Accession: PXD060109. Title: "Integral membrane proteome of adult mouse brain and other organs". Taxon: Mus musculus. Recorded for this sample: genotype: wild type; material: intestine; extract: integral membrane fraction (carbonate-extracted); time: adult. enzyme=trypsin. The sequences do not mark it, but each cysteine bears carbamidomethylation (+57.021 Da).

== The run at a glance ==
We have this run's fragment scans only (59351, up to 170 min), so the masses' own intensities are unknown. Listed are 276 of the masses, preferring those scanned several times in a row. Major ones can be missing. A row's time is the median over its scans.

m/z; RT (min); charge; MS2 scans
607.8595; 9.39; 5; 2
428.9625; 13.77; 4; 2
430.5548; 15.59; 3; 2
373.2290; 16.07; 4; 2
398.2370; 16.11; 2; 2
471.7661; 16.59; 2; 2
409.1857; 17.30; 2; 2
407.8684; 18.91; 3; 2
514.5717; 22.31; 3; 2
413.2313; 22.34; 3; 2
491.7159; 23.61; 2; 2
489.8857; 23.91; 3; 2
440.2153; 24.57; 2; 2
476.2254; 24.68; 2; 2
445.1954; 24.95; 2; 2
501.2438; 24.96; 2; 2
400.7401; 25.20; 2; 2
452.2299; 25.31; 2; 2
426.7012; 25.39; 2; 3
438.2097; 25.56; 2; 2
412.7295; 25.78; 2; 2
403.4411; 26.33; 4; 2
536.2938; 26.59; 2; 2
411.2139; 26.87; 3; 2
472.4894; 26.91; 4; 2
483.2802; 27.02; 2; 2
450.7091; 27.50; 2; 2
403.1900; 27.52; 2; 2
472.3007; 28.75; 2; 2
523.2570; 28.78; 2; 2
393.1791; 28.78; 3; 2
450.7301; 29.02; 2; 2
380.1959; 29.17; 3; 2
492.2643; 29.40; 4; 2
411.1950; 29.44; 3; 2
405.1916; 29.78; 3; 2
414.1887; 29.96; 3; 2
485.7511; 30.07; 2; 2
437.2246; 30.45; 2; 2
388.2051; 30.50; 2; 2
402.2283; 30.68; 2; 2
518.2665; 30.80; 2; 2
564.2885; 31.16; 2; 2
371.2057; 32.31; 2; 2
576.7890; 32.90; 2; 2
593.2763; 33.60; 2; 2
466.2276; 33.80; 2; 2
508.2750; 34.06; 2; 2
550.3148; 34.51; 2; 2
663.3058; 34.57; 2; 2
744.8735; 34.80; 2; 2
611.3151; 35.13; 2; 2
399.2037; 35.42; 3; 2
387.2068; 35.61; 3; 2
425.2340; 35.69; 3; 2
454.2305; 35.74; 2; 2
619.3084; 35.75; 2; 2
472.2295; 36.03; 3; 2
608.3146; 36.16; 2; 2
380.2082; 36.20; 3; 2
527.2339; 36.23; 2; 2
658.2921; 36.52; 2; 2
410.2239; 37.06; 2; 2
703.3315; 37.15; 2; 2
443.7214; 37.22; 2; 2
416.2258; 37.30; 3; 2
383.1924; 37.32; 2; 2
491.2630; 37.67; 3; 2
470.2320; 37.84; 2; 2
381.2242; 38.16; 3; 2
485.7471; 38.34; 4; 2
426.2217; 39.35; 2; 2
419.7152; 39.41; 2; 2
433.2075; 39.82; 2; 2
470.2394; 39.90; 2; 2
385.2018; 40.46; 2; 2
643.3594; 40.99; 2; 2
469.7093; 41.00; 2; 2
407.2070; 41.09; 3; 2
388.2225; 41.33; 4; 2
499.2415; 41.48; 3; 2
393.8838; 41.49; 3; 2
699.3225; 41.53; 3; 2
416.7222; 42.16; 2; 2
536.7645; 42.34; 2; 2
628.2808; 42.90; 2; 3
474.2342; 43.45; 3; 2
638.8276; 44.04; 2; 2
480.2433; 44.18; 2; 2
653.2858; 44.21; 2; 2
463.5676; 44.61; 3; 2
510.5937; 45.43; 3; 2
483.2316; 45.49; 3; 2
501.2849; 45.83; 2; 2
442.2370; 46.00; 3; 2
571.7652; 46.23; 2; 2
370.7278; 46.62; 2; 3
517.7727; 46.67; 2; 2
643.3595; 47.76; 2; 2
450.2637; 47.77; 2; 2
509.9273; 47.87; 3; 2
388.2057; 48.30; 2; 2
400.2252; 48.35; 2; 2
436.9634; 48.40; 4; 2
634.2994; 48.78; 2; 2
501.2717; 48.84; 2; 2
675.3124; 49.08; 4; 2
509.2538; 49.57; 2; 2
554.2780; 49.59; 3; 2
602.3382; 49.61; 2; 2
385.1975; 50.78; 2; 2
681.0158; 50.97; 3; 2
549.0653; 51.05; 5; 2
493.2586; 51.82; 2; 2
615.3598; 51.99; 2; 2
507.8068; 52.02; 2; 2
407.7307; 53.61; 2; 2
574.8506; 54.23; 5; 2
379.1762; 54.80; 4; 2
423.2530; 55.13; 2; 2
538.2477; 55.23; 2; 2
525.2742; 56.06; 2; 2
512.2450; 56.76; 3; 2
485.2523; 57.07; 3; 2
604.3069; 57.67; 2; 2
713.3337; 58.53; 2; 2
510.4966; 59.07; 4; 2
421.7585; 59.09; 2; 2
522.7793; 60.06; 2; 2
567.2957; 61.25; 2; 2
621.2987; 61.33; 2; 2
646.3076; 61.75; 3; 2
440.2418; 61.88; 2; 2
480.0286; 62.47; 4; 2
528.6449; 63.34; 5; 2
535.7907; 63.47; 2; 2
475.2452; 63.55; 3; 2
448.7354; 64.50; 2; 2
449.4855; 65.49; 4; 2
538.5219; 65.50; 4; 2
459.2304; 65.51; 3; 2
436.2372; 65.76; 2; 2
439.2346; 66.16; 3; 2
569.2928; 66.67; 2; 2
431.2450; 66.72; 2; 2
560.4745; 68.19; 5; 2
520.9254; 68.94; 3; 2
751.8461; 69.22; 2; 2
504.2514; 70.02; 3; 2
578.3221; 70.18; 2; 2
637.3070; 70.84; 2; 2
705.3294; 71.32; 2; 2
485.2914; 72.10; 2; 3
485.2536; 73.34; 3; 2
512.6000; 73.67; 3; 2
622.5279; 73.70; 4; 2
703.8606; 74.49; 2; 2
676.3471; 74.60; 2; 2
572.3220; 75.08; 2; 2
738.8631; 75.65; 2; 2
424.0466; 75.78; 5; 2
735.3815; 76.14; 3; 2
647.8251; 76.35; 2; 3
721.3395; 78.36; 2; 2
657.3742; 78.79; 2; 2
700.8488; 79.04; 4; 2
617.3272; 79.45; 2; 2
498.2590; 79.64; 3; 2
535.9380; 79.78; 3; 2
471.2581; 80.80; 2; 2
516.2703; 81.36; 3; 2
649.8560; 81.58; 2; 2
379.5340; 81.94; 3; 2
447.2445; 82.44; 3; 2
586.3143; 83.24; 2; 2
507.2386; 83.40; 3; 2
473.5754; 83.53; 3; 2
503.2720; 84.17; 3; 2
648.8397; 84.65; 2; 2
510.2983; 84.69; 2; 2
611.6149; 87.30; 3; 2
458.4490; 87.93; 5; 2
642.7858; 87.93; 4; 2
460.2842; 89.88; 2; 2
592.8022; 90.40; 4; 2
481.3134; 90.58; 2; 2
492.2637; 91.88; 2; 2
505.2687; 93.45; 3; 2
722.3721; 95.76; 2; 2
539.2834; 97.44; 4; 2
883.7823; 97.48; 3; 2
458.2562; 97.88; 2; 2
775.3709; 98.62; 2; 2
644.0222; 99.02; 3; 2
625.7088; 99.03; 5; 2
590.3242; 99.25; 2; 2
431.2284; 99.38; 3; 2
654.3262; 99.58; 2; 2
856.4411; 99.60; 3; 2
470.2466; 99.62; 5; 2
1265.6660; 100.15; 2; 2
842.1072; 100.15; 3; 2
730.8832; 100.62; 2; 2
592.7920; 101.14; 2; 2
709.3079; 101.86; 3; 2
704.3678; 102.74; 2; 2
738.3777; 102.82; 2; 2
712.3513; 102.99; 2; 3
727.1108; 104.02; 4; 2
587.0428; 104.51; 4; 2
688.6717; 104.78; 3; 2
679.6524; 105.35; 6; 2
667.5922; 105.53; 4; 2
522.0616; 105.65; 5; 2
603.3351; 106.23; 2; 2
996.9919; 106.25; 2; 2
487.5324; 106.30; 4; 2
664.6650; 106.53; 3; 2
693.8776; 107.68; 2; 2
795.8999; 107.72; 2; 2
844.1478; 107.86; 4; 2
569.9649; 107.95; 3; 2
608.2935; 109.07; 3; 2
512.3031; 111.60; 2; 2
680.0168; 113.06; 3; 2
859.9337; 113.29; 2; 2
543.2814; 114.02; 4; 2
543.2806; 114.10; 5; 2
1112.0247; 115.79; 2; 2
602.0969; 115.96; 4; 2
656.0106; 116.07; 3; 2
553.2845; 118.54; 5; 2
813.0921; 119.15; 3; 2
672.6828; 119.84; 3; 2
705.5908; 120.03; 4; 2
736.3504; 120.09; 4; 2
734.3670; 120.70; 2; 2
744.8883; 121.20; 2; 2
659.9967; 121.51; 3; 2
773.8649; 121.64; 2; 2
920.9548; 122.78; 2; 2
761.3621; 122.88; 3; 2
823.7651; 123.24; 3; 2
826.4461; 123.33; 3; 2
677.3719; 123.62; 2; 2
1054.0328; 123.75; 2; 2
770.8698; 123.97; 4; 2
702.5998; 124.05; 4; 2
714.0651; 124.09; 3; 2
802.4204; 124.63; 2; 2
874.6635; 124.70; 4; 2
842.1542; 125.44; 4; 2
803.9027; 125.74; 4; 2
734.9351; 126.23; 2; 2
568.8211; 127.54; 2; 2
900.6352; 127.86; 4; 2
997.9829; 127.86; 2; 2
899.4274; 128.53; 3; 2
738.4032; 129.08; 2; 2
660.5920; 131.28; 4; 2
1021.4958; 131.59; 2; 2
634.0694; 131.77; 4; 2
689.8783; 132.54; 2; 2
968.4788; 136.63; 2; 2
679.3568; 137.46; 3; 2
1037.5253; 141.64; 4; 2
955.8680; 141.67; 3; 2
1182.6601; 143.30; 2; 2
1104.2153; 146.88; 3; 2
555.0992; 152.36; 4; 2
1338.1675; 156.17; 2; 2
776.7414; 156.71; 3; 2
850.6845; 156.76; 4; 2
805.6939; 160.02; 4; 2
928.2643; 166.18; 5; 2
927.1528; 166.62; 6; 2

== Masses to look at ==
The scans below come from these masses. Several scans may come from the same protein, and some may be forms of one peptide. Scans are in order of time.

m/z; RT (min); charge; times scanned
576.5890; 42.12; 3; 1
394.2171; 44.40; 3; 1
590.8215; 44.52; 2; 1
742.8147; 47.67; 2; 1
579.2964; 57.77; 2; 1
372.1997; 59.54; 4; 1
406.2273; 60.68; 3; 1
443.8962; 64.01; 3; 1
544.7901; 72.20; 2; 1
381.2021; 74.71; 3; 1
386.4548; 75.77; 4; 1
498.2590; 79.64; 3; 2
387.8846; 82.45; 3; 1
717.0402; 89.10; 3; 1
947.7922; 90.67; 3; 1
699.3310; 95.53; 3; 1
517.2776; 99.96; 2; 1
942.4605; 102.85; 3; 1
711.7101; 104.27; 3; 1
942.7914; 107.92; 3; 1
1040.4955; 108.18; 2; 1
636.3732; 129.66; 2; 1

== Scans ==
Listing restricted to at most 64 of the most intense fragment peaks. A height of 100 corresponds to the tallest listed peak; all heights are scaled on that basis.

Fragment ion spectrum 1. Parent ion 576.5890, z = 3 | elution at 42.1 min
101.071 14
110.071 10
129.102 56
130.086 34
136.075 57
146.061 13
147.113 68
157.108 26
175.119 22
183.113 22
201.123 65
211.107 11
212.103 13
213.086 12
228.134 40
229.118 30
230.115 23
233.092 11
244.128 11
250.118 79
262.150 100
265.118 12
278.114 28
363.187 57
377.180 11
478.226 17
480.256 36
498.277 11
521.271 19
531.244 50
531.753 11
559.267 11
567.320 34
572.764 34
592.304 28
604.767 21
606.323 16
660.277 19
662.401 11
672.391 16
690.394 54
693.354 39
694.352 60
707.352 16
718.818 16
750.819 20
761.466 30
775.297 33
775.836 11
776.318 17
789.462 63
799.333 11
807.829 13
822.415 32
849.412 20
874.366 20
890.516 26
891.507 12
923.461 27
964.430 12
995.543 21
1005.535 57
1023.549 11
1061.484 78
Peptide: INYEM(+15.99)PDQDKTDSR
Probability: 99%
Runners-up: n/a
Identified fragments: 262.150 y2, 1061.484 y9, 136.075 immonium Y, 531.244 y9^2, 228.134 b2, 572.764 y10-64^2, 157.108 y1-18, 175.119 y1, 604.767 y10^2, 849.412 y7, 750.819 y12^2, 660.277 y11-18^2, 478.226 y4, 718.818 y12-64^2, 606.323 y5, 101.071 immonium Q, 807.829 y13^2, 964.430 y8, 775.836 y13-64^2, 377.180 y3, 799.333 y13-17^2, 211.107 b2-17
Looks chimeric with: RPPEPLVTDK/2 at m/z 576.32, with 147.113 y1, 363.187 y3, 480.256 b4, 672.391 y6, 690.394 b6, 789.462 b7, 995.543 y9, 1005.535 b9

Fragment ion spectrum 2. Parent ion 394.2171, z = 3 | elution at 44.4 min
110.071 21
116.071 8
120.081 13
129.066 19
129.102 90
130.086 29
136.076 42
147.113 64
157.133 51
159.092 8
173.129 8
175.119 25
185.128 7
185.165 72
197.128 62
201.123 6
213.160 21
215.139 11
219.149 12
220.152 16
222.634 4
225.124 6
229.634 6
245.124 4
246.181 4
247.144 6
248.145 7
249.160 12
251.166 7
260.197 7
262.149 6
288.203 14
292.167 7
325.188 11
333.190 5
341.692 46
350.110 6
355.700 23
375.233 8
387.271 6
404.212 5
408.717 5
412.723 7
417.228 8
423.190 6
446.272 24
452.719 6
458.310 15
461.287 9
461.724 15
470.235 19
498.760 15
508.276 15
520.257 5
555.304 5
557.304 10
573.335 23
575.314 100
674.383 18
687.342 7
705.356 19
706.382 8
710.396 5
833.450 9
Peptide: ALYKEDWKK
Probability: 99%
Runners-up: n/a
Identified fragments: 129.102 y1-18, 147.113 y1, 157.133 a2, 136.076 immonium Y, 130.086 y1-17, 705.356 y5, 498.760 y7^2, 833.450 y6, 461.287 y3, 417.228 y6^2, 159.092 immonium W, 687.342 y5-18, 185.128 b2, 408.717 y6-17^2, 555.304 y8^2, 222.634 y3-17^2

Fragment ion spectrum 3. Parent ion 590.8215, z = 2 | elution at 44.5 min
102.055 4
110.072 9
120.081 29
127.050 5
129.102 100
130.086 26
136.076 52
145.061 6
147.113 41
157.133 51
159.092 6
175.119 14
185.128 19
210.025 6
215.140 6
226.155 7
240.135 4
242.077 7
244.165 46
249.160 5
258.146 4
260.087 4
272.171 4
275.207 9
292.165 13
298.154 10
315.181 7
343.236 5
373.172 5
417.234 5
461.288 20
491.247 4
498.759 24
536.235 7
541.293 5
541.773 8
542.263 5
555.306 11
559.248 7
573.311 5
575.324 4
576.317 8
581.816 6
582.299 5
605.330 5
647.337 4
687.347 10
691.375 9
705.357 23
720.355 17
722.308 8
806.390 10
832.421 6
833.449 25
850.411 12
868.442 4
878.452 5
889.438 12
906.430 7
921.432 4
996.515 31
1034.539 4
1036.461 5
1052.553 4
The same neutral mass as scan 2, in a different charge state and at about the same time. The peaks in common include that scan's b2, y1, y3, y5, y6, y6^2, y7^2 and y8^2.
Peptide: ALYKEDWKK
Probability: 99%
Runners-up: n/a
Identified fragments: 129.102 y1-18, 136.076 immonium Y, 157.133 a2, 147.113 y1, 996.515 y7, 130.086 y1-17, 833.449 y6, 498.759 y7^2, 705.357 y5, 461.288 y3, 185.128 b2, 720.355 b6, 292.165 int YK, 555.306 y8^2, 687.347 y5-18, 275.207 y2, 576.317 y4, 559.248 int KEDW, 536.235 int YKED, 906.430 b7, 315.181 int WK, 159.092 immonium W, 581.816 p-18^2, 605.330 b5, 417.234 y6^2, 582.299 p-17^2, 373.172 int KED, 102.055 immonium E, 1034.539 b8, 258.146 int KE, 240.135 int KE-18

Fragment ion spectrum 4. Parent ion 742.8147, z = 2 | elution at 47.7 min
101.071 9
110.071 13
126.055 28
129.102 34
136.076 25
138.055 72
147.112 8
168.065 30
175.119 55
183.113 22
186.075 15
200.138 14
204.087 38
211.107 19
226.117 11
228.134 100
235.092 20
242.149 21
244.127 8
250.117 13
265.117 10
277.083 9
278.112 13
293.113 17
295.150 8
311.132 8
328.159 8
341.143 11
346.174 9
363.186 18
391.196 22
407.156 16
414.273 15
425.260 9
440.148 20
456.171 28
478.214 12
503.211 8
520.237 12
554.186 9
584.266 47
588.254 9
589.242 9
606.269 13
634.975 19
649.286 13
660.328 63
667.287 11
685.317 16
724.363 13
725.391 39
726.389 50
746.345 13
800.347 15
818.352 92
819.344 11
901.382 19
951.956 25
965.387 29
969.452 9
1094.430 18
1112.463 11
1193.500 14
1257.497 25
Compared with scan 1, the neutral mass is about 243.13 Da lighter. Shared peaks include scan 1's b2. Moved by the same mass: that scan's y4 to 235.092 (y2 here), y5 to 363.186 (y3 here), y7 to 606.269 (y5 here), y9 to 818.352 (y7 here).
Peptide: INYEM(+15.99)PDQDKTD
Probability: 99%
Runners-up: n/a
Identified fragments: 228.134 b2, 818.352 y7, 584.266 int PDQDK, 965.387 y8, 456.171 int PDQD, 136.076 immonium Y, 1257.497 y10, 391.196 b3, 440.148 int YEM(+15.99), 235.092 y2, 211.107 b2-17, 1094.430 y9, 363.186 y3, 685.317 int PDQDKT, 407.156 int NYE, 800.347 y7-18, 1193.500 y10-64, 200.138 a2, 606.269 y5, 478.214 y4, 520.237 b4, 341.143 int PDQ, 101.071 immonium Q, 589.242 y5-17, 503.211 b4-17

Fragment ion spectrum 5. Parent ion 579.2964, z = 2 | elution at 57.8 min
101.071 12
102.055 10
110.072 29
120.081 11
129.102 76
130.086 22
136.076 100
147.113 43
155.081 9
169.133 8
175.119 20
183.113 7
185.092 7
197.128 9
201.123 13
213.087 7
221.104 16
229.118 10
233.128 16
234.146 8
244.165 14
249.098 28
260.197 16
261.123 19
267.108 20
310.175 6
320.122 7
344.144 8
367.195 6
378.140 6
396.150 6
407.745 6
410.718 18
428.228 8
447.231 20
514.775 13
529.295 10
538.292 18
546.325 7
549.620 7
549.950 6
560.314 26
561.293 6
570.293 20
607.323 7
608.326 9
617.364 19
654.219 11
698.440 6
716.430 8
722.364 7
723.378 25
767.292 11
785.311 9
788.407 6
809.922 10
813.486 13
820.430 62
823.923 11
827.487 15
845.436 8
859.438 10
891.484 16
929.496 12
Peptide: EHEEM(+15.99)LLLK
Probability: 99%
Runners-up: n/a
Identified fragments: 129.102 y1-18, 147.113 y1, 110.072 immonium H, 249.098 b2-18, 130.086 y1-17, 267.108 b2, 570.293 p-18^2, 260.197 y2, 891.484 y7, 827.487 y7-64, 514.775 y8^2, 654.219 b5-18, 102.055 a1, 785.311 b6, 378.140 b3-18, 698.440 y6-64, 396.150 b3
Looks chimeric with: SSYPYIASNR/2 at m/z 579.28, with 175.119 y1, 447.231 y4, 560.314 y5, 723.378 y6, 820.430 y7

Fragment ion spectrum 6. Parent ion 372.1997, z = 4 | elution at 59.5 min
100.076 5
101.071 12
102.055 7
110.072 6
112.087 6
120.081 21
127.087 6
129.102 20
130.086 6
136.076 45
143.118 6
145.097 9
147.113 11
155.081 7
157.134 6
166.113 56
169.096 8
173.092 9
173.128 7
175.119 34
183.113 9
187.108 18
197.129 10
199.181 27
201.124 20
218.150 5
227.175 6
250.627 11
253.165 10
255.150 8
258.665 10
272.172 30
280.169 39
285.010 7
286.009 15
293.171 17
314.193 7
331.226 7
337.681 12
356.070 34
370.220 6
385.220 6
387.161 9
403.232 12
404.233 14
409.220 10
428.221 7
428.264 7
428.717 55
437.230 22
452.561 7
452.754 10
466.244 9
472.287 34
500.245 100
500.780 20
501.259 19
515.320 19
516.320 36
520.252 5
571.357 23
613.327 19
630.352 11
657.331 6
Peptide: IRDDLQADLDRR
Probability: 99%
Runners-up: n/a
Identified fragments: 500.245 b4, 166.113 y2^2, 428.717 y7-17^2, 280.169 y4^2, 175.119 y1, 437.230 y7^2, 613.327 b5, 337.681 y5^2, 101.071 immonium Q, 250.627 b4^2, 253.165 b2-17, 387.161 int RDD, 314.193 y2-17, 428.221 y7-18^2, 112.087 immonium R-17, 657.331 y5-17, 127.087 b2-17^2, 385.220 b3

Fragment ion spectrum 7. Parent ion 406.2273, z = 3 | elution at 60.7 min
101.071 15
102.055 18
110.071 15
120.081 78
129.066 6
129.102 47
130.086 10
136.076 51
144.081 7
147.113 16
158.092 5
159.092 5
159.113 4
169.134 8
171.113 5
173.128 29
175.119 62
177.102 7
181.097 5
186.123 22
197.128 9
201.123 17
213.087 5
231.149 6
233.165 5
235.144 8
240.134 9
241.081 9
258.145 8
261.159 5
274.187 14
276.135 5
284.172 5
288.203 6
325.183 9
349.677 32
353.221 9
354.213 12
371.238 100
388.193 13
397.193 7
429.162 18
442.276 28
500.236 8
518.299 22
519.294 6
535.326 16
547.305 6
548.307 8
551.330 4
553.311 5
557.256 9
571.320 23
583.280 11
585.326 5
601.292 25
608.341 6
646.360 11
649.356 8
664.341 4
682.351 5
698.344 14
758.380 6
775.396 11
Peptide: KELFQEAPVR
Probability: 99%
Runners-up: n/a
Identified fragments: 371.238 y3, 120.081 immonium F, 175.119 y1, 442.276 y4, 571.320 y5, 186.123 y3^2, 518.299 b4, 102.055 immonium E, 101.071 immonium Q, 274.187 y2, 354.213 y3-17, 775.396 b6, 646.360 b5, 197.128 int PV, 353.221 b3-18, 240.134 b2-18, 258.145 b2, 169.134 int PV-28, 553.311 y5-18, 682.351 y6-17, 233.165 int LF-28, 261.159 int LF, 158.092 y1-17, 276.135 int FQ

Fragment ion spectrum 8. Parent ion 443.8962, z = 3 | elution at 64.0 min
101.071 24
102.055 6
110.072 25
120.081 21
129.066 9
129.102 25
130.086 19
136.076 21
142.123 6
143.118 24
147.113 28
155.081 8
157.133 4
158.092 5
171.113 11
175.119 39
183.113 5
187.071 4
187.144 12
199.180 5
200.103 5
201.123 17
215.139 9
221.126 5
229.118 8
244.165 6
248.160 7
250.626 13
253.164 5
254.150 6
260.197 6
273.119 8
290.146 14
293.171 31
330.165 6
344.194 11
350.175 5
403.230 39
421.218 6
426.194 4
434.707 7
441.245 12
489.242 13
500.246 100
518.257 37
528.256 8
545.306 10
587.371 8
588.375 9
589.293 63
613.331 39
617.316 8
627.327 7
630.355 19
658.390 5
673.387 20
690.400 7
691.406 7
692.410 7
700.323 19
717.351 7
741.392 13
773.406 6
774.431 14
Compared with scan 6, the neutral mass is about 156.10 Da lighter. The peaks in common include that scan's b4, b4^2, b5 and y1.
Peptide: IRDDLQADLDR
Probability: 99%
Runners-up: n/a
Identified fragments: 500.246 b4, 589.293 y5, 613.331 b5, 175.119 y1, 403.230 y3, 518.257 y4, 101.071 immonium Q, 700.323 y6-17, 201.123 int DL-28, 290.146 y2, 741.392 b6, 250.626 b4^2, 273.119 y2-17, 229.118 int DL, 717.351 y6, 350.175 y6-18^2, 158.092 y1-17, 200.103 int QA, 253.164 b2-17, 187.071 int AD

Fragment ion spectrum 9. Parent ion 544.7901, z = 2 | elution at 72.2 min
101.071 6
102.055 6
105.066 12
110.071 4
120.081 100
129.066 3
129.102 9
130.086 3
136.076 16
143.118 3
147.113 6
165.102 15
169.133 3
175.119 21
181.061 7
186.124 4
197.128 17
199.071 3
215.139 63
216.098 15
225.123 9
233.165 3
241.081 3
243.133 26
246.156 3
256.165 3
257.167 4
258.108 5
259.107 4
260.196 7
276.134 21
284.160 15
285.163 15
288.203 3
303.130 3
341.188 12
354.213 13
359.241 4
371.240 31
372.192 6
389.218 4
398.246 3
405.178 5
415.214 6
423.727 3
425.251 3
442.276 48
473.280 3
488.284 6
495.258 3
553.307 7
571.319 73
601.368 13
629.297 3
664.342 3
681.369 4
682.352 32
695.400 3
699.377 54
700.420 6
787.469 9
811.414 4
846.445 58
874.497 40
Relative to scan 7, this peptide measures about 128.09 Da lighter. Shared peaks include that scan's y1, y3, y4 and y5.
Peptide: ELFQEAPVR
Probability: 99%
Runners-up: n/a
Identified fragments: 120.081 immonium F, 571.319 y5, 215.139 a2, 846.445 y7, 699.377 y6, 442.276 y4, 682.352 y6-17, 371.240 y3, 243.133 b2, 175.119 y1, 276.134 int FQ, 197.128 int PV, 354.213 y3-17, 341.188 y6-18^2, 225.123 b2-18, 553.307 y5-18, 415.214 y7-17^2, 101.071 immonium Q, 372.192 b3-18, 102.055 a1, 405.178 int FQE, 258.108 int QE, 681.369 y6-18, 389.218 int LFQ, 423.727 y7^2, 629.297 b5-18, 169.133 int PV-28, 425.251 y4-17

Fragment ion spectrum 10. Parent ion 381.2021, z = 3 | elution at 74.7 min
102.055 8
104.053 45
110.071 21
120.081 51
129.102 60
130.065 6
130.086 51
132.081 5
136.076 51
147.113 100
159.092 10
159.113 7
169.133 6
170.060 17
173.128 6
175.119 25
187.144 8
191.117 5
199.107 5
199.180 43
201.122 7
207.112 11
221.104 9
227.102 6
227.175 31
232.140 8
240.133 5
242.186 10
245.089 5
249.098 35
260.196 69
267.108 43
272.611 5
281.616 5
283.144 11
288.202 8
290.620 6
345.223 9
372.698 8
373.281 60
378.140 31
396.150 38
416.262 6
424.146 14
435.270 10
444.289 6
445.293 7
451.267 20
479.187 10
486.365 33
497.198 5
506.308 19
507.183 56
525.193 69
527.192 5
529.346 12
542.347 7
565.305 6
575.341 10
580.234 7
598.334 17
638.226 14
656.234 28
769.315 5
Compared with scan 5, the neutral mass is about 15.99 Da lighter. Shared peaks include that scan's b2, b3, y1 and y2. Moved by the same mass: scan 5's b6 to 769.315.
Peptide: EHEEMLLLK
Probability: 99%
Runners-up: n/a
Identified fragments: 147.113 y1, 525.193 b4, 260.196 y2, 373.281 y3, 129.102 y1-18, 507.183 b4-18, 130.086 y1-17, 104.053 immonium M, 199.180 int LL-28, 267.108 b2, 396.150 b3, 249.098 b2-18, 486.365 y4, 227.175 int LL, 378.140 b3-18, 656.234 b5, 110.071 immonium H, 638.226 b5-18, 242.186 y2-18, 102.055 a1, 187.144 y3^2, 769.315 b6, 497.198 a4, 527.192 int HEEM

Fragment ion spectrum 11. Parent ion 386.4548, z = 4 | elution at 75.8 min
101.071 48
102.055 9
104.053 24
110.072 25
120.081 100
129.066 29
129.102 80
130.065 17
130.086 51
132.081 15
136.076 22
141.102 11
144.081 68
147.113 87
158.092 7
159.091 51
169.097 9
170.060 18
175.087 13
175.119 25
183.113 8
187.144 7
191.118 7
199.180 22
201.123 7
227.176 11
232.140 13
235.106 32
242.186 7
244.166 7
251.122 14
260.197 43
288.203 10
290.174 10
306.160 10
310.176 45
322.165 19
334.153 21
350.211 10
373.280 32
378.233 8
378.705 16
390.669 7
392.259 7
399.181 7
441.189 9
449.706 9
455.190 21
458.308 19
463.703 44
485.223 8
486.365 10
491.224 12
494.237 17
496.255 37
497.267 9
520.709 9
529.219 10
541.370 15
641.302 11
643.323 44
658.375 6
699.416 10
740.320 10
Compared with scan 10, this peptide measures about 401.21 Da heavier. The peaks in common include that scan's y1, y2, y3, y3^2 and y4.
Peptide: WSKEHEEMLLLK
Probability: 99%
Runners-up: n/a
Identified fragments: 147.113 y1, 129.102 y1-18, 159.091 immonium W, 130.086 y1-17, 463.703 b7^2, 260.197 y2, 373.280 y3, 110.072 immonium H, 104.053 immonium M, 455.190 b7-17^2, 529.219 b8^2, 486.365 y4, 102.055 immonium E, 520.709 b8-17^2, 242.186 y2-18, 399.181 b6^2, 390.669 b6-17^2, 187.144 y3^2

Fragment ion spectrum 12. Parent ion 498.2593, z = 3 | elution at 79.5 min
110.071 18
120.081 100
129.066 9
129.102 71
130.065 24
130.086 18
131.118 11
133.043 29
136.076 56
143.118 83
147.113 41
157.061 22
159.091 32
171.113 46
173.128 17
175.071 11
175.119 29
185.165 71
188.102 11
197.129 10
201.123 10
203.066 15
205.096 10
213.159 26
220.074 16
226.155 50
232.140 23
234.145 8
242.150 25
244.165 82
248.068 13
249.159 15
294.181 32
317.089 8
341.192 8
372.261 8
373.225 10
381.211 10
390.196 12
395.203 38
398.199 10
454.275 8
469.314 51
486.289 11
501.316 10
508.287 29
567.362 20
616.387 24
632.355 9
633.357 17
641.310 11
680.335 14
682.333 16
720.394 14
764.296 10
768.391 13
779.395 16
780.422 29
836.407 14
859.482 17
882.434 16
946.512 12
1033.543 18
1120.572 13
Peptide: VLCSSSGWFPKPK
Probability: 99%
Runners-up: n/a
Identified fragments: 120.081 immonium F, 244.165 y2, 185.165 a2, 129.102 y1-18, 469.314 y4, 226.155 y2-18, 147.113 y1, 159.091 immonium W, 133.043 immonium C(cam), 213.159 b2, 616.387 y5, 130.086 y1-17, 1033.543 y9, 859.482 y7, 1120.572 y10, 946.512 y8, 373.225 int FPK, 372.261 y3

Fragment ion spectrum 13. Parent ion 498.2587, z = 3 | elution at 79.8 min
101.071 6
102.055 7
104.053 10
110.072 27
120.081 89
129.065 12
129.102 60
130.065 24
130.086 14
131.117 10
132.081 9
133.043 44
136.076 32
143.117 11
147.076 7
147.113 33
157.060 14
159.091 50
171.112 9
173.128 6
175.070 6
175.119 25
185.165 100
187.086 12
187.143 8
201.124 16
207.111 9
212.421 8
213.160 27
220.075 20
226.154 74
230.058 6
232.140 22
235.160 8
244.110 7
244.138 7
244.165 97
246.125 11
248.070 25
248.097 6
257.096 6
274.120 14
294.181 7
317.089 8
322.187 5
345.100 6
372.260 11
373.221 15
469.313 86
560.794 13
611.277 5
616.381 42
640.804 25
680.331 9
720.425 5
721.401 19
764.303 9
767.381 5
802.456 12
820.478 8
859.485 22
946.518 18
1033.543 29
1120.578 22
The same precursor as scan 12 and at about the same time. Shared peaks include that scan's y2, y3, y4, y5, y7, y8, y9 and y10.
Peptide: VLCSSSGWFPKPK
Probability: 99%
Runners-up: n/a
Identified fragments: 185.165 a2, 244.165 y2, 120.081 immonium F, 469.313 y4, 226.154 y2-18, 129.102 y1-18, 159.091 immonium W, 133.043 immonium C(cam), 616.381 y5, 147.113 y1, 1033.543 y9, 213.160 b2, 248.070 int CS, 640.804 y11^2, 859.485 y7, 1120.578 y10, 220.075 int CS-28, 946.518 y8, 373.221 int FPK, 130.086 y1-17, 274.120 int LC, 157.060 int SS-18, 560.794 y10^2, 802.456 y6, 246.125 int LC-28, 372.260 y3, 235.160 y4^2, 147.076 int SS-28, 230.058 int CS-18, 175.070 int SS

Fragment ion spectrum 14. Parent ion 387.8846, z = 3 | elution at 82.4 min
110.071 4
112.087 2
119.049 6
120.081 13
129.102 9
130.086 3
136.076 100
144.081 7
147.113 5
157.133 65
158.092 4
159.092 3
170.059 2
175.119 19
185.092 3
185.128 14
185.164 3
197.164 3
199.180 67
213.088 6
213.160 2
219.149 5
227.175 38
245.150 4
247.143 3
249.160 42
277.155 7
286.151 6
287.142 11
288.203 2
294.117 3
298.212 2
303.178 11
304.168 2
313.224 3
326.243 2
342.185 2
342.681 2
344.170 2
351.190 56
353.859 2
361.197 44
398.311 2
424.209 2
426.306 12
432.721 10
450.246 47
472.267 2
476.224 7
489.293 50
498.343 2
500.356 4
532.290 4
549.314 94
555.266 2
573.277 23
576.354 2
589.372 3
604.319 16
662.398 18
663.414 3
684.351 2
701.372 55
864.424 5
Peptide: ALLYPDWRK
Probability: 99%
Runners-up: n/a
Identified fragments: 136.076 immonium Y, 199.180 int LL-28, 157.133 a2, 351.190 y5^2, 701.372 y5, 489.293 y3, 249.160 int LY-28, 227.175 int LL, 604.319 y4, 185.128 b2, 432.721 y6^2, 129.102 y1-18, 277.155 int LY, 213.088 int PD, 147.113 y1, 245.150 y3^2, 130.086 y1-17, 185.092 int PD-28, 159.092 immonium W, 342.185 y5-18^2, 298.212 b3, 424.209 y6-17^2, 472.267 y3-17, 112.087 immonium R-17, 684.351 y5-17, 555.266 int PDWR

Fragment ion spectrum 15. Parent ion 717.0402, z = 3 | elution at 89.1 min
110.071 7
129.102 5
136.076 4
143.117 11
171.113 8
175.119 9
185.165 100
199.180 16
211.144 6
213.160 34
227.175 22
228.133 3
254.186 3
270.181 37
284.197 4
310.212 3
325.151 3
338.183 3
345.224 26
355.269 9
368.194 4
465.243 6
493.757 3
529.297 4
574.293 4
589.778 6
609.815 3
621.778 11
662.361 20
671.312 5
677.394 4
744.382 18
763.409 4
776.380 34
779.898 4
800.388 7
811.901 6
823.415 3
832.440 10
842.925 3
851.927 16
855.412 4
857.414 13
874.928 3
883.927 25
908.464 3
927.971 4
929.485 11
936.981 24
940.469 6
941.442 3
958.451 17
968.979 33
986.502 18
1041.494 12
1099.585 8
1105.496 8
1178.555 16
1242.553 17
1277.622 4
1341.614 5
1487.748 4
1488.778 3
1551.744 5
Peptide: VIGLGSAPLVHM(+15.99)TGPENDGIR
Probability: 99%
Runners-up: n/a
Identified fragments: 185.165 a2, 270.181 b3, 213.160 b2, 776.380 y14^2, 968.979 y19^2, 345.224 y3, 883.927 y17^2, 936.981 y19-64^2, 744.382 y14-64^2, 1242.553 y11, 958.451 y9, 1178.555 y11-64, 851.927 y17-64^2, 857.414 y8, 1041.494 y10-64, 621.778 y11^2, 143.117 int IG-28, 175.119 y1, 1105.496 y10, 171.113 int IG, 110.071 immonium H, 800.388 y7, 211.144 int PL, 940.469 y18^2, 589.778 y11-64^2, 811.901 y15^2, 1341.614 y12, 1551.744 y14, 671.312 y12^2, 284.197 int IGL, 855.412 y16^2, 574.293 y5, 1487.748 y14-64, 779.898 y15-64^2, 677.394 b8-18, 1277.622 y12-64, 823.415 y16-64^2, 908.464 y18-64^2, 874.928 y17-18^2, 310.212 int PLV, 228.133 int GLG

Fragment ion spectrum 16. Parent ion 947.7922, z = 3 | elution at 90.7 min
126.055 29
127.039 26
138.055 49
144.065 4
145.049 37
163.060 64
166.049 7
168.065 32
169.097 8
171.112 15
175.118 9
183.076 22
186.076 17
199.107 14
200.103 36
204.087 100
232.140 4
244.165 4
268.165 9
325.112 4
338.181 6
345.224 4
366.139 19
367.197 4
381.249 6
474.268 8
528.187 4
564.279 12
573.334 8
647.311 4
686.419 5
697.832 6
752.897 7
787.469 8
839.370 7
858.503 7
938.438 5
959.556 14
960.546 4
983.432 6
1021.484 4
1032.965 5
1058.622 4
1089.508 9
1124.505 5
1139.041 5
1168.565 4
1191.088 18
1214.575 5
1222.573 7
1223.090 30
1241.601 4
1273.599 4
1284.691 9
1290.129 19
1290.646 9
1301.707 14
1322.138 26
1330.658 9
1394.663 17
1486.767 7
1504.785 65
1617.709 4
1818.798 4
Peptide: AQPTPAVLVFHNGQEQGEVQM(+15.99)PEYR
Probability: 90%
Runners-up: n/a
Identified fragments: 200.103 b2, 183.076 b2-17, 564.279 y4, 175.118 y1, 839.370 y6, 338.181 y2, 938.438 y7, 1124.505 y9, 647.311 y5-64

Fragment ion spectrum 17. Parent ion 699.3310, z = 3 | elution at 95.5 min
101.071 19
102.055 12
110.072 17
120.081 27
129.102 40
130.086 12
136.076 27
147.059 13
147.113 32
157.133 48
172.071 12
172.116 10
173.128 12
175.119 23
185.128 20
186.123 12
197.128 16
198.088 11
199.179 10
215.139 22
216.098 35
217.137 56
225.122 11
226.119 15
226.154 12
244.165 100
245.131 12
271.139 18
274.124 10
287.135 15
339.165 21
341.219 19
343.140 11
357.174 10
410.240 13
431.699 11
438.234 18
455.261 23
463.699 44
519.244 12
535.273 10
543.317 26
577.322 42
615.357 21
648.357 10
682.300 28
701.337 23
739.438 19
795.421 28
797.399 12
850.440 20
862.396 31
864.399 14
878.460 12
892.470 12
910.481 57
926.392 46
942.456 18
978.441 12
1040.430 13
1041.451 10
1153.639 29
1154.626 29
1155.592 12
Peptide: AIGNVICSIQNPM(+15.99)YDQEK
Probability: 90%
Runners-up: n/a
Identified fragments: 910.481 b9-18, 157.133 a2, 926.392 y7, 463.699 y7^2, 129.102 y1-18, 147.113 y1, 862.396 y7-64, 682.300 y5, 136.076 immonium Y, 455.261 b5, 339.165 b4-17, 185.128 b2, 101.071 immonium Q, 271.139 int GNV, 438.234 b5-17, 1040.430 y8, 130.086 y1-17, 102.055 immonium E, 519.244 y4, 797.399 b8-18, 431.699 y7-64^2

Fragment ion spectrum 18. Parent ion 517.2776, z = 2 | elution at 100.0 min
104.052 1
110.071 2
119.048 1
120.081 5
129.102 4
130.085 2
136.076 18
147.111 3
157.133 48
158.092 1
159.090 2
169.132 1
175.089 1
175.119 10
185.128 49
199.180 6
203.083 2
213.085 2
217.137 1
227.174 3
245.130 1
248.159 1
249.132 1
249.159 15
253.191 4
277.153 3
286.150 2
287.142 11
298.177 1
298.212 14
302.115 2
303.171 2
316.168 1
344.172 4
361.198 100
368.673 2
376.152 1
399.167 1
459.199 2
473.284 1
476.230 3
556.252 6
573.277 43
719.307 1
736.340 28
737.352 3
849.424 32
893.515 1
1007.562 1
Relative to scan 14, this peptide measures about 128.09 Da lighter. Shared peaks include scan 14's b2 and b3. Shifted by that mass, divided by the ion's charge: that scan's y3 to 361.198 (y2 here), y5 to 573.277 (y4 here), y5^2 to 287.142 (y4^2 here), y6^2 to 368.673 (y5^2 here).
Peptide: ALLYPDWR
Probability: 99%
Runners-up: n/a
Identified fragments: 361.198 y2, 185.128 b2, 157.133 a2, 573.277 y4, 849.424 y6, 736.340 y5, 136.076 immonium Y, 249.159 int LY-28, 298.212 b3, 287.142 y4^2, 175.119 y1, 556.252 y4-17, 199.180 int LL-28, 344.172 y2-17, 277.153 int LY, 227.174 int LL, 302.115 int DW, 213.085 int PD, 159.090 immonium W, 368.673 y5^2, 459.199 y3-17, 158.092 y1-17, 399.167 int PDW, 376.152 int YPD, 719.307 y5-17

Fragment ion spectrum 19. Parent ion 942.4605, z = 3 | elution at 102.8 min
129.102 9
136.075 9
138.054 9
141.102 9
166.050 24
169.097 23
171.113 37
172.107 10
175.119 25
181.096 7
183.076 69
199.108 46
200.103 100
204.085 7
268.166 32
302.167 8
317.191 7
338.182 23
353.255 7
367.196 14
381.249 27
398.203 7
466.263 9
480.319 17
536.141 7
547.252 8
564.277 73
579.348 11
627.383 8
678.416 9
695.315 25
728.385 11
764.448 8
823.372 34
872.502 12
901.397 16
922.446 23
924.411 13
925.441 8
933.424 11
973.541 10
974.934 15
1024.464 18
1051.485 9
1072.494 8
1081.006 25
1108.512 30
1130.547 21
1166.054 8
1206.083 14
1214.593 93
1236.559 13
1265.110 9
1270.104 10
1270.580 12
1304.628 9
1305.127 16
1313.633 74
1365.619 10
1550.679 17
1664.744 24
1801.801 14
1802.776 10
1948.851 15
Relative to scan 16, this peptide measures about 16.00 Da lighter. Recurring here: that scan's b2, y1, y2 and y4. Shifted by that mass: scan 16's y6 to 823.372, y7 to 922.446, y9 to 1108.512.
Peptide: AQPTPAVLVFHNGQEQGEVQMPEYR
Probability: 99%
Runners-up: n/a
Identified fragments: 200.103 b2, 1214.593 y21^2, 1313.633 y23^2, 564.277 y4, 183.076 b2-17, 199.108 int PT, 171.113 int AV, 823.372 y6, 268.166 int PAV, 1108.512 y9, 381.249 int PAVL, 175.119 y1, 695.315 y5, 1081.006 y18^2, 1664.744 y14, 922.446 y7, 338.182 y2, 169.097 int PA, 1130.547 y19^2, 1024.464 y17^2, 1550.679 y13, 480.319 int PAVLV, 901.397 y15^2, 1305.127 y23-17^2, 974.934 y16^2, 1948.851 y16, 1801.801 y15, 1206.083 y21-17^2, 367.196 int PTPA, 1236.559 y10, 579.348 int PTPAVL, 1365.619 y11, 172.107 a2, 136.075 immonium Y, 1051.485 y8, 466.263 int PTPAV, 1304.628 y23-18^2, 141.102 int PA-28, 1265.110 y22^2, 627.383 int PAVLVF, 1166.054 y20^2, 547.252 y4-17, 1072.494 y18-17^2, 398.203 b4, 181.096 int PT-18

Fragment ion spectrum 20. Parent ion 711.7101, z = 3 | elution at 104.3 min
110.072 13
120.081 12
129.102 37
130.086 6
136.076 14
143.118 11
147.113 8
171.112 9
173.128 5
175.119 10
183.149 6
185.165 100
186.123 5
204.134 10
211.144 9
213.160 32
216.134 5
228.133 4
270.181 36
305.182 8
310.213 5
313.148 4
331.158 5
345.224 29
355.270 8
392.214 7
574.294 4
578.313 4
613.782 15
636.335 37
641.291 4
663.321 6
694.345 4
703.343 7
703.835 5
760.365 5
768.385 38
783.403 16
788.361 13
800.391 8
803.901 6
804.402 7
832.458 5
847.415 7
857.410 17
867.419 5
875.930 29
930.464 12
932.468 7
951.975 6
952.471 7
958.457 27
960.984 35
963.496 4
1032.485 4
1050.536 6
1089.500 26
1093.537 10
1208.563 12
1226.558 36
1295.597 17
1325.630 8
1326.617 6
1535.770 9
Relative to scan 15, the neutral mass is about 15.99 Da lighter. Shared peaks include that scan's b2, b3, y1, y3, y5, y7, y8 and y9. Shifted by that mass, divided by the ion's charge: that scan's y10 to 1089.500, y11 to 1226.558, y11^2 to 613.782, y12 to 1325.630, y12^2 to 663.321.
Peptide: VIGLGSAPLVHMTGPENDGIR
Probability: 99%
Runners-up: n/a
Identified fragments: 185.165 a2, 768.385 y14^2, 270.181 b3, 1226.558 y11, 960.984 y19^2, 213.160 b2, 875.930 y17^2, 345.224 y3, 958.457 y9, 1089.500 y10, 857.410 y8, 613.782 y11^2, 110.072 immonium H, 143.118 int IG-28, 175.119 y1, 1535.770 y14, 171.112 int IG, 211.144 int PL, 1325.630 y12, 800.391 y7, 952.471 y19-17^2, 932.468 y18^2, 847.415 y16^2, 804.402 y15^2 M+1, 703.343 y6, 803.901 y15^2, 663.321 y12^2, 951.975 y19-18^2, 183.149 int PL-28, 867.419 y17-17^2, 310.213 int PLV, 313.148 int GSAP, 574.294 y5, 578.313 int PLVHM, 228.133 int GLG
Looks chimeric with: KSDYFFPFSTGK/2 at m/z 712.35, with 147.113 y1, 204.134 y2, 216.134 b2, 305.182 y3, 331.158 b3, 392.214 y4, 636.335 y6, 641.291 b5, 783.403 y7, 788.361 b6, 1032.485 b8, 1093.537 y9, 1208.563 y10, 1295.597 y11

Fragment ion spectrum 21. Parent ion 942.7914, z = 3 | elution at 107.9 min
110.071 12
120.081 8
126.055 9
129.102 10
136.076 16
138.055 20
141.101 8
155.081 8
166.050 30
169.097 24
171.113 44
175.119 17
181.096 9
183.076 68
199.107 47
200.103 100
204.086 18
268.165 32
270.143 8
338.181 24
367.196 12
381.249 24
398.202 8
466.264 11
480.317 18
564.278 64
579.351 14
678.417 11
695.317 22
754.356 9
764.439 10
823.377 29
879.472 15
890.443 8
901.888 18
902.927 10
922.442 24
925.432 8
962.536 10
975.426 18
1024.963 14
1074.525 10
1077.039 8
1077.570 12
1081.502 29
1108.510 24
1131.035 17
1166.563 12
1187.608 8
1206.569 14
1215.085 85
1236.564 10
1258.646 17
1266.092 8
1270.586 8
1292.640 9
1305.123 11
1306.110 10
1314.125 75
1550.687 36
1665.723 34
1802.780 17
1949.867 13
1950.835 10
Relative to scan 19, the neutral mass is about 0.99 Da heavier. The peaks in common include scan 19's y2, y4, y5, y6, y7, y9, y10 and y13. Shifted by that mass, divided by the ion's charge: scan 19's y14 to 1665.723, y15 to 1802.780, y15^2 to 901.888, y16 to 1949.867, y16^2 to 975.426.
Peptide: AQPTPAVLVFHN(+0.98)GQEQGEVQMPEYR
Probability: 98%
Runners-up: n/a
Identified fragments: 200.103 b2, 1215.085 y21^2, 1314.125 y23^2, 183.076 b2-17, 564.278 y4, 199.107 int PT, 171.113 int AV, 1550.687 y13, 1665.723 y14, 268.165 int PAV, 1081.502 y18^2, 823.377 y6, 338.181 y2, 1108.510 y9, 922.442 y7, 169.097 int PA, 381.249 int PAVL, 695.317 y5, 480.317 int PAVLV, 975.426 y16^2, 901.888 y15^2, 1258.646 b12-18, 175.119 y1, 1802.780 y15, 1131.035 y19^2, 136.076 immonium Y, 1024.963 y17^2, 1206.569 y21-17^2, 579.351 int PTPAVL, 1949.867 y16, 1166.563 y20^2, 367.196 int PTPA, 110.071 immonium H, 466.264 int PTPAV, 1305.123 y23-18^2, 1236.564 y10, 181.096 int PT-18, 120.081 immonium F, 141.101 int PA-28, 270.143 int TPA, 398.202 b4

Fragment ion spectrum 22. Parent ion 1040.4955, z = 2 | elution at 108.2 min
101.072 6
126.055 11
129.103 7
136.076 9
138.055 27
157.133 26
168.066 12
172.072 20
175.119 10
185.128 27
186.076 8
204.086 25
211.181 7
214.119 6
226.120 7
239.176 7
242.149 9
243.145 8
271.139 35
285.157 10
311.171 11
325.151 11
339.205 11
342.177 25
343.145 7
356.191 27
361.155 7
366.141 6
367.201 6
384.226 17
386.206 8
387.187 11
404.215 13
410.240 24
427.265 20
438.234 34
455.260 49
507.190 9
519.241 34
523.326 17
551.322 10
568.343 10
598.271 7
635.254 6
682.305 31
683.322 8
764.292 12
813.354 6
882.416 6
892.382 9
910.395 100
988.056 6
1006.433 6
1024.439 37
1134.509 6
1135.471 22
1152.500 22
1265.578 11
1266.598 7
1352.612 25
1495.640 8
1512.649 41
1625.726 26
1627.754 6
Compared with scan 17, this peptide measures about 15.99 Da lighter. Shared peaks include scan 17's b2, b5, y4 and y5. Moved by the same mass: that scan's y7 to 910.395, y8 to 1024.439.
Peptide: AIGNVICSIQNPMYDQEK
Probability: 99%
Runners-up: n/a
Identified fragments: 910.395 y7, 455.260 b5, 1512.649 y12, 1024.439 y8, 271.139 int GNV, 438.234 b5-17, 519.241 y4, 682.305 y5, 185.128 b2, 356.191 b4, 1625.726 y13, 157.133 a2, 1352.612 y11, 1135.471 y9-17, 1152.500 y9, 172.072 int GN, 427.265 a5, 384.226 int IGNV, 404.215 y3, 764.292 int PMYDQE, 387.187 y3-17, 1265.578 y10, 568.343 b6, 285.157 int IGN, 551.322 b6-17, 507.190 int PMYD, 136.076 immonium Y, 892.382 y7-18, 242.149 b3, 386.206 y3-18, 129.103 y1-18, 343.145 int NPM, 361.155 int ICS, 813.354 y6, 1006.433 y8-18, 101.072 immonium Q, 214.119 int NV

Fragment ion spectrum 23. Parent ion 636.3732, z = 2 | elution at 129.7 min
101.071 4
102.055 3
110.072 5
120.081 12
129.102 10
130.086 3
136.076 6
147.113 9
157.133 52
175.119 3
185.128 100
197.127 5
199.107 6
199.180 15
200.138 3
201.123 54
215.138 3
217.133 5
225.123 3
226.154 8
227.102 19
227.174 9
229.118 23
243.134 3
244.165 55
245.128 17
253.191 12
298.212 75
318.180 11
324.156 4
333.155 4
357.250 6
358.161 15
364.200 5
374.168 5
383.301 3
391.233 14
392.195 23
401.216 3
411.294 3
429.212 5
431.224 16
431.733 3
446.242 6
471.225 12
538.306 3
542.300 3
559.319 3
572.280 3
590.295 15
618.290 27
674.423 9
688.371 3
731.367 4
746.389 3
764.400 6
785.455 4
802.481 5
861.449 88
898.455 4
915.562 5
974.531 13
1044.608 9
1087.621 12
Peptide: AILLPEPFFPK
Probability: 99%
Runners-up: n/a
Identified fragments: 185.128 b2, 861.449 y7, 298.212 b3, 244.165 y2, 157.133 a2, 618.290 int PEPFF, 392.195 int PFF, 227.102 int PE, 245.128 int PF, 431.224 y7^2, 199.180 int IL-28, 391.233 y3, 974.531 y8, 120.081 immonium F, 471.225 int PEPF, 1087.621 y9, 318.180 y5^2, 129.102 y1-18, 147.113 y1, 227.174 int IL, 226.154 y2-18, 199.107 int PE-28, 764.400 y6, 374.168 int EPF, 217.133 int PF-28, 324.156 int PEP, 130.086 y1-17, 102.055 immonium E, 411.294 b4, 746.389 y6-18, 538.306 y4, 383.301 a4
Looks chimeric with: DIELQGFLIPK/2 at m/z 636.86, with 229.118 b2, 357.250 y3, 358.161 b3, 674.423 y6, 802.481 y7, 915.562 y8, 1044.608 y9

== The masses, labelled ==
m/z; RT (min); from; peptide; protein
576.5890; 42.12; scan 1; INYEM(+15.99)PDQDKTDSR; Btnl1
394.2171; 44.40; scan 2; ALYKEDWKK; Btnl1
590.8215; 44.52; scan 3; ALYKEDWKK; Btnl1
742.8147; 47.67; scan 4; INYEM(+15.99)PDQDKTD; Btnl1
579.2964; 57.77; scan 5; EHEEM(+15.99)LLLK; Btnl1
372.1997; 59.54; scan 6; IRDDLQADLDRR; Btnl1
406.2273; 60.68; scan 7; KELFQEAPVR; Btnl1
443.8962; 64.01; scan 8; IRDDLQADLDR; Btnl1
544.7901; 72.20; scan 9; ELFQEAPVR; Btnl1
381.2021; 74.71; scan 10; EHEEMLLLK; Btnl1
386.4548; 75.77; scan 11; WSKEHEEMLLLK; Btnl1
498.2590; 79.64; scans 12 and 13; VLCSSSGWFPKPK; Btnl1
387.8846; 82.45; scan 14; ALLYPDWRK; Btnl1
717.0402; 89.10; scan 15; VIGLGSAPLVHM(+15.99)TGPENDGIR; Btnl1
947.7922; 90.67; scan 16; AQPTPAVLVFHNGQEQGEVQM(+15.99)PEYR; Btnl1
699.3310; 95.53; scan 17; AIGNVICSIQNPM(+15.99)YDQEK; Btnl1
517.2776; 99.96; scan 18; ALLYPDWR; Btnl1
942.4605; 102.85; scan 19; AQPTPAVLVFHNGQEQGEVQMPEYR; Btnl1
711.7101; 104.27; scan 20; VIGLGSAPLVHMTGPENDGIR; Btnl1
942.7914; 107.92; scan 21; AQPTPAVLVFHN(+0.98)GQEQGEVQMPEYR; Btnl1
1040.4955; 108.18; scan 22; AIGNVICSIQNPMYDQEK; Btnl1
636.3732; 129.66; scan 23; AILLPEPFFPK; Btnl1

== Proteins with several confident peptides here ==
- Scans 1, 2, 3, 4, 5, 6, 7, 8, 9, 10, 11, 12, 13, 14, 15, 16, 17, 18, 19, 20, 21, 22 and 23: 16 peptides of Butyrophilin-like protein 1 (Btnl1, Q7TST0). These scans cover residues 71-95, 144-177, 215-232, 235-245, 285-296, 305-316 and 318-358 of its 509 residues.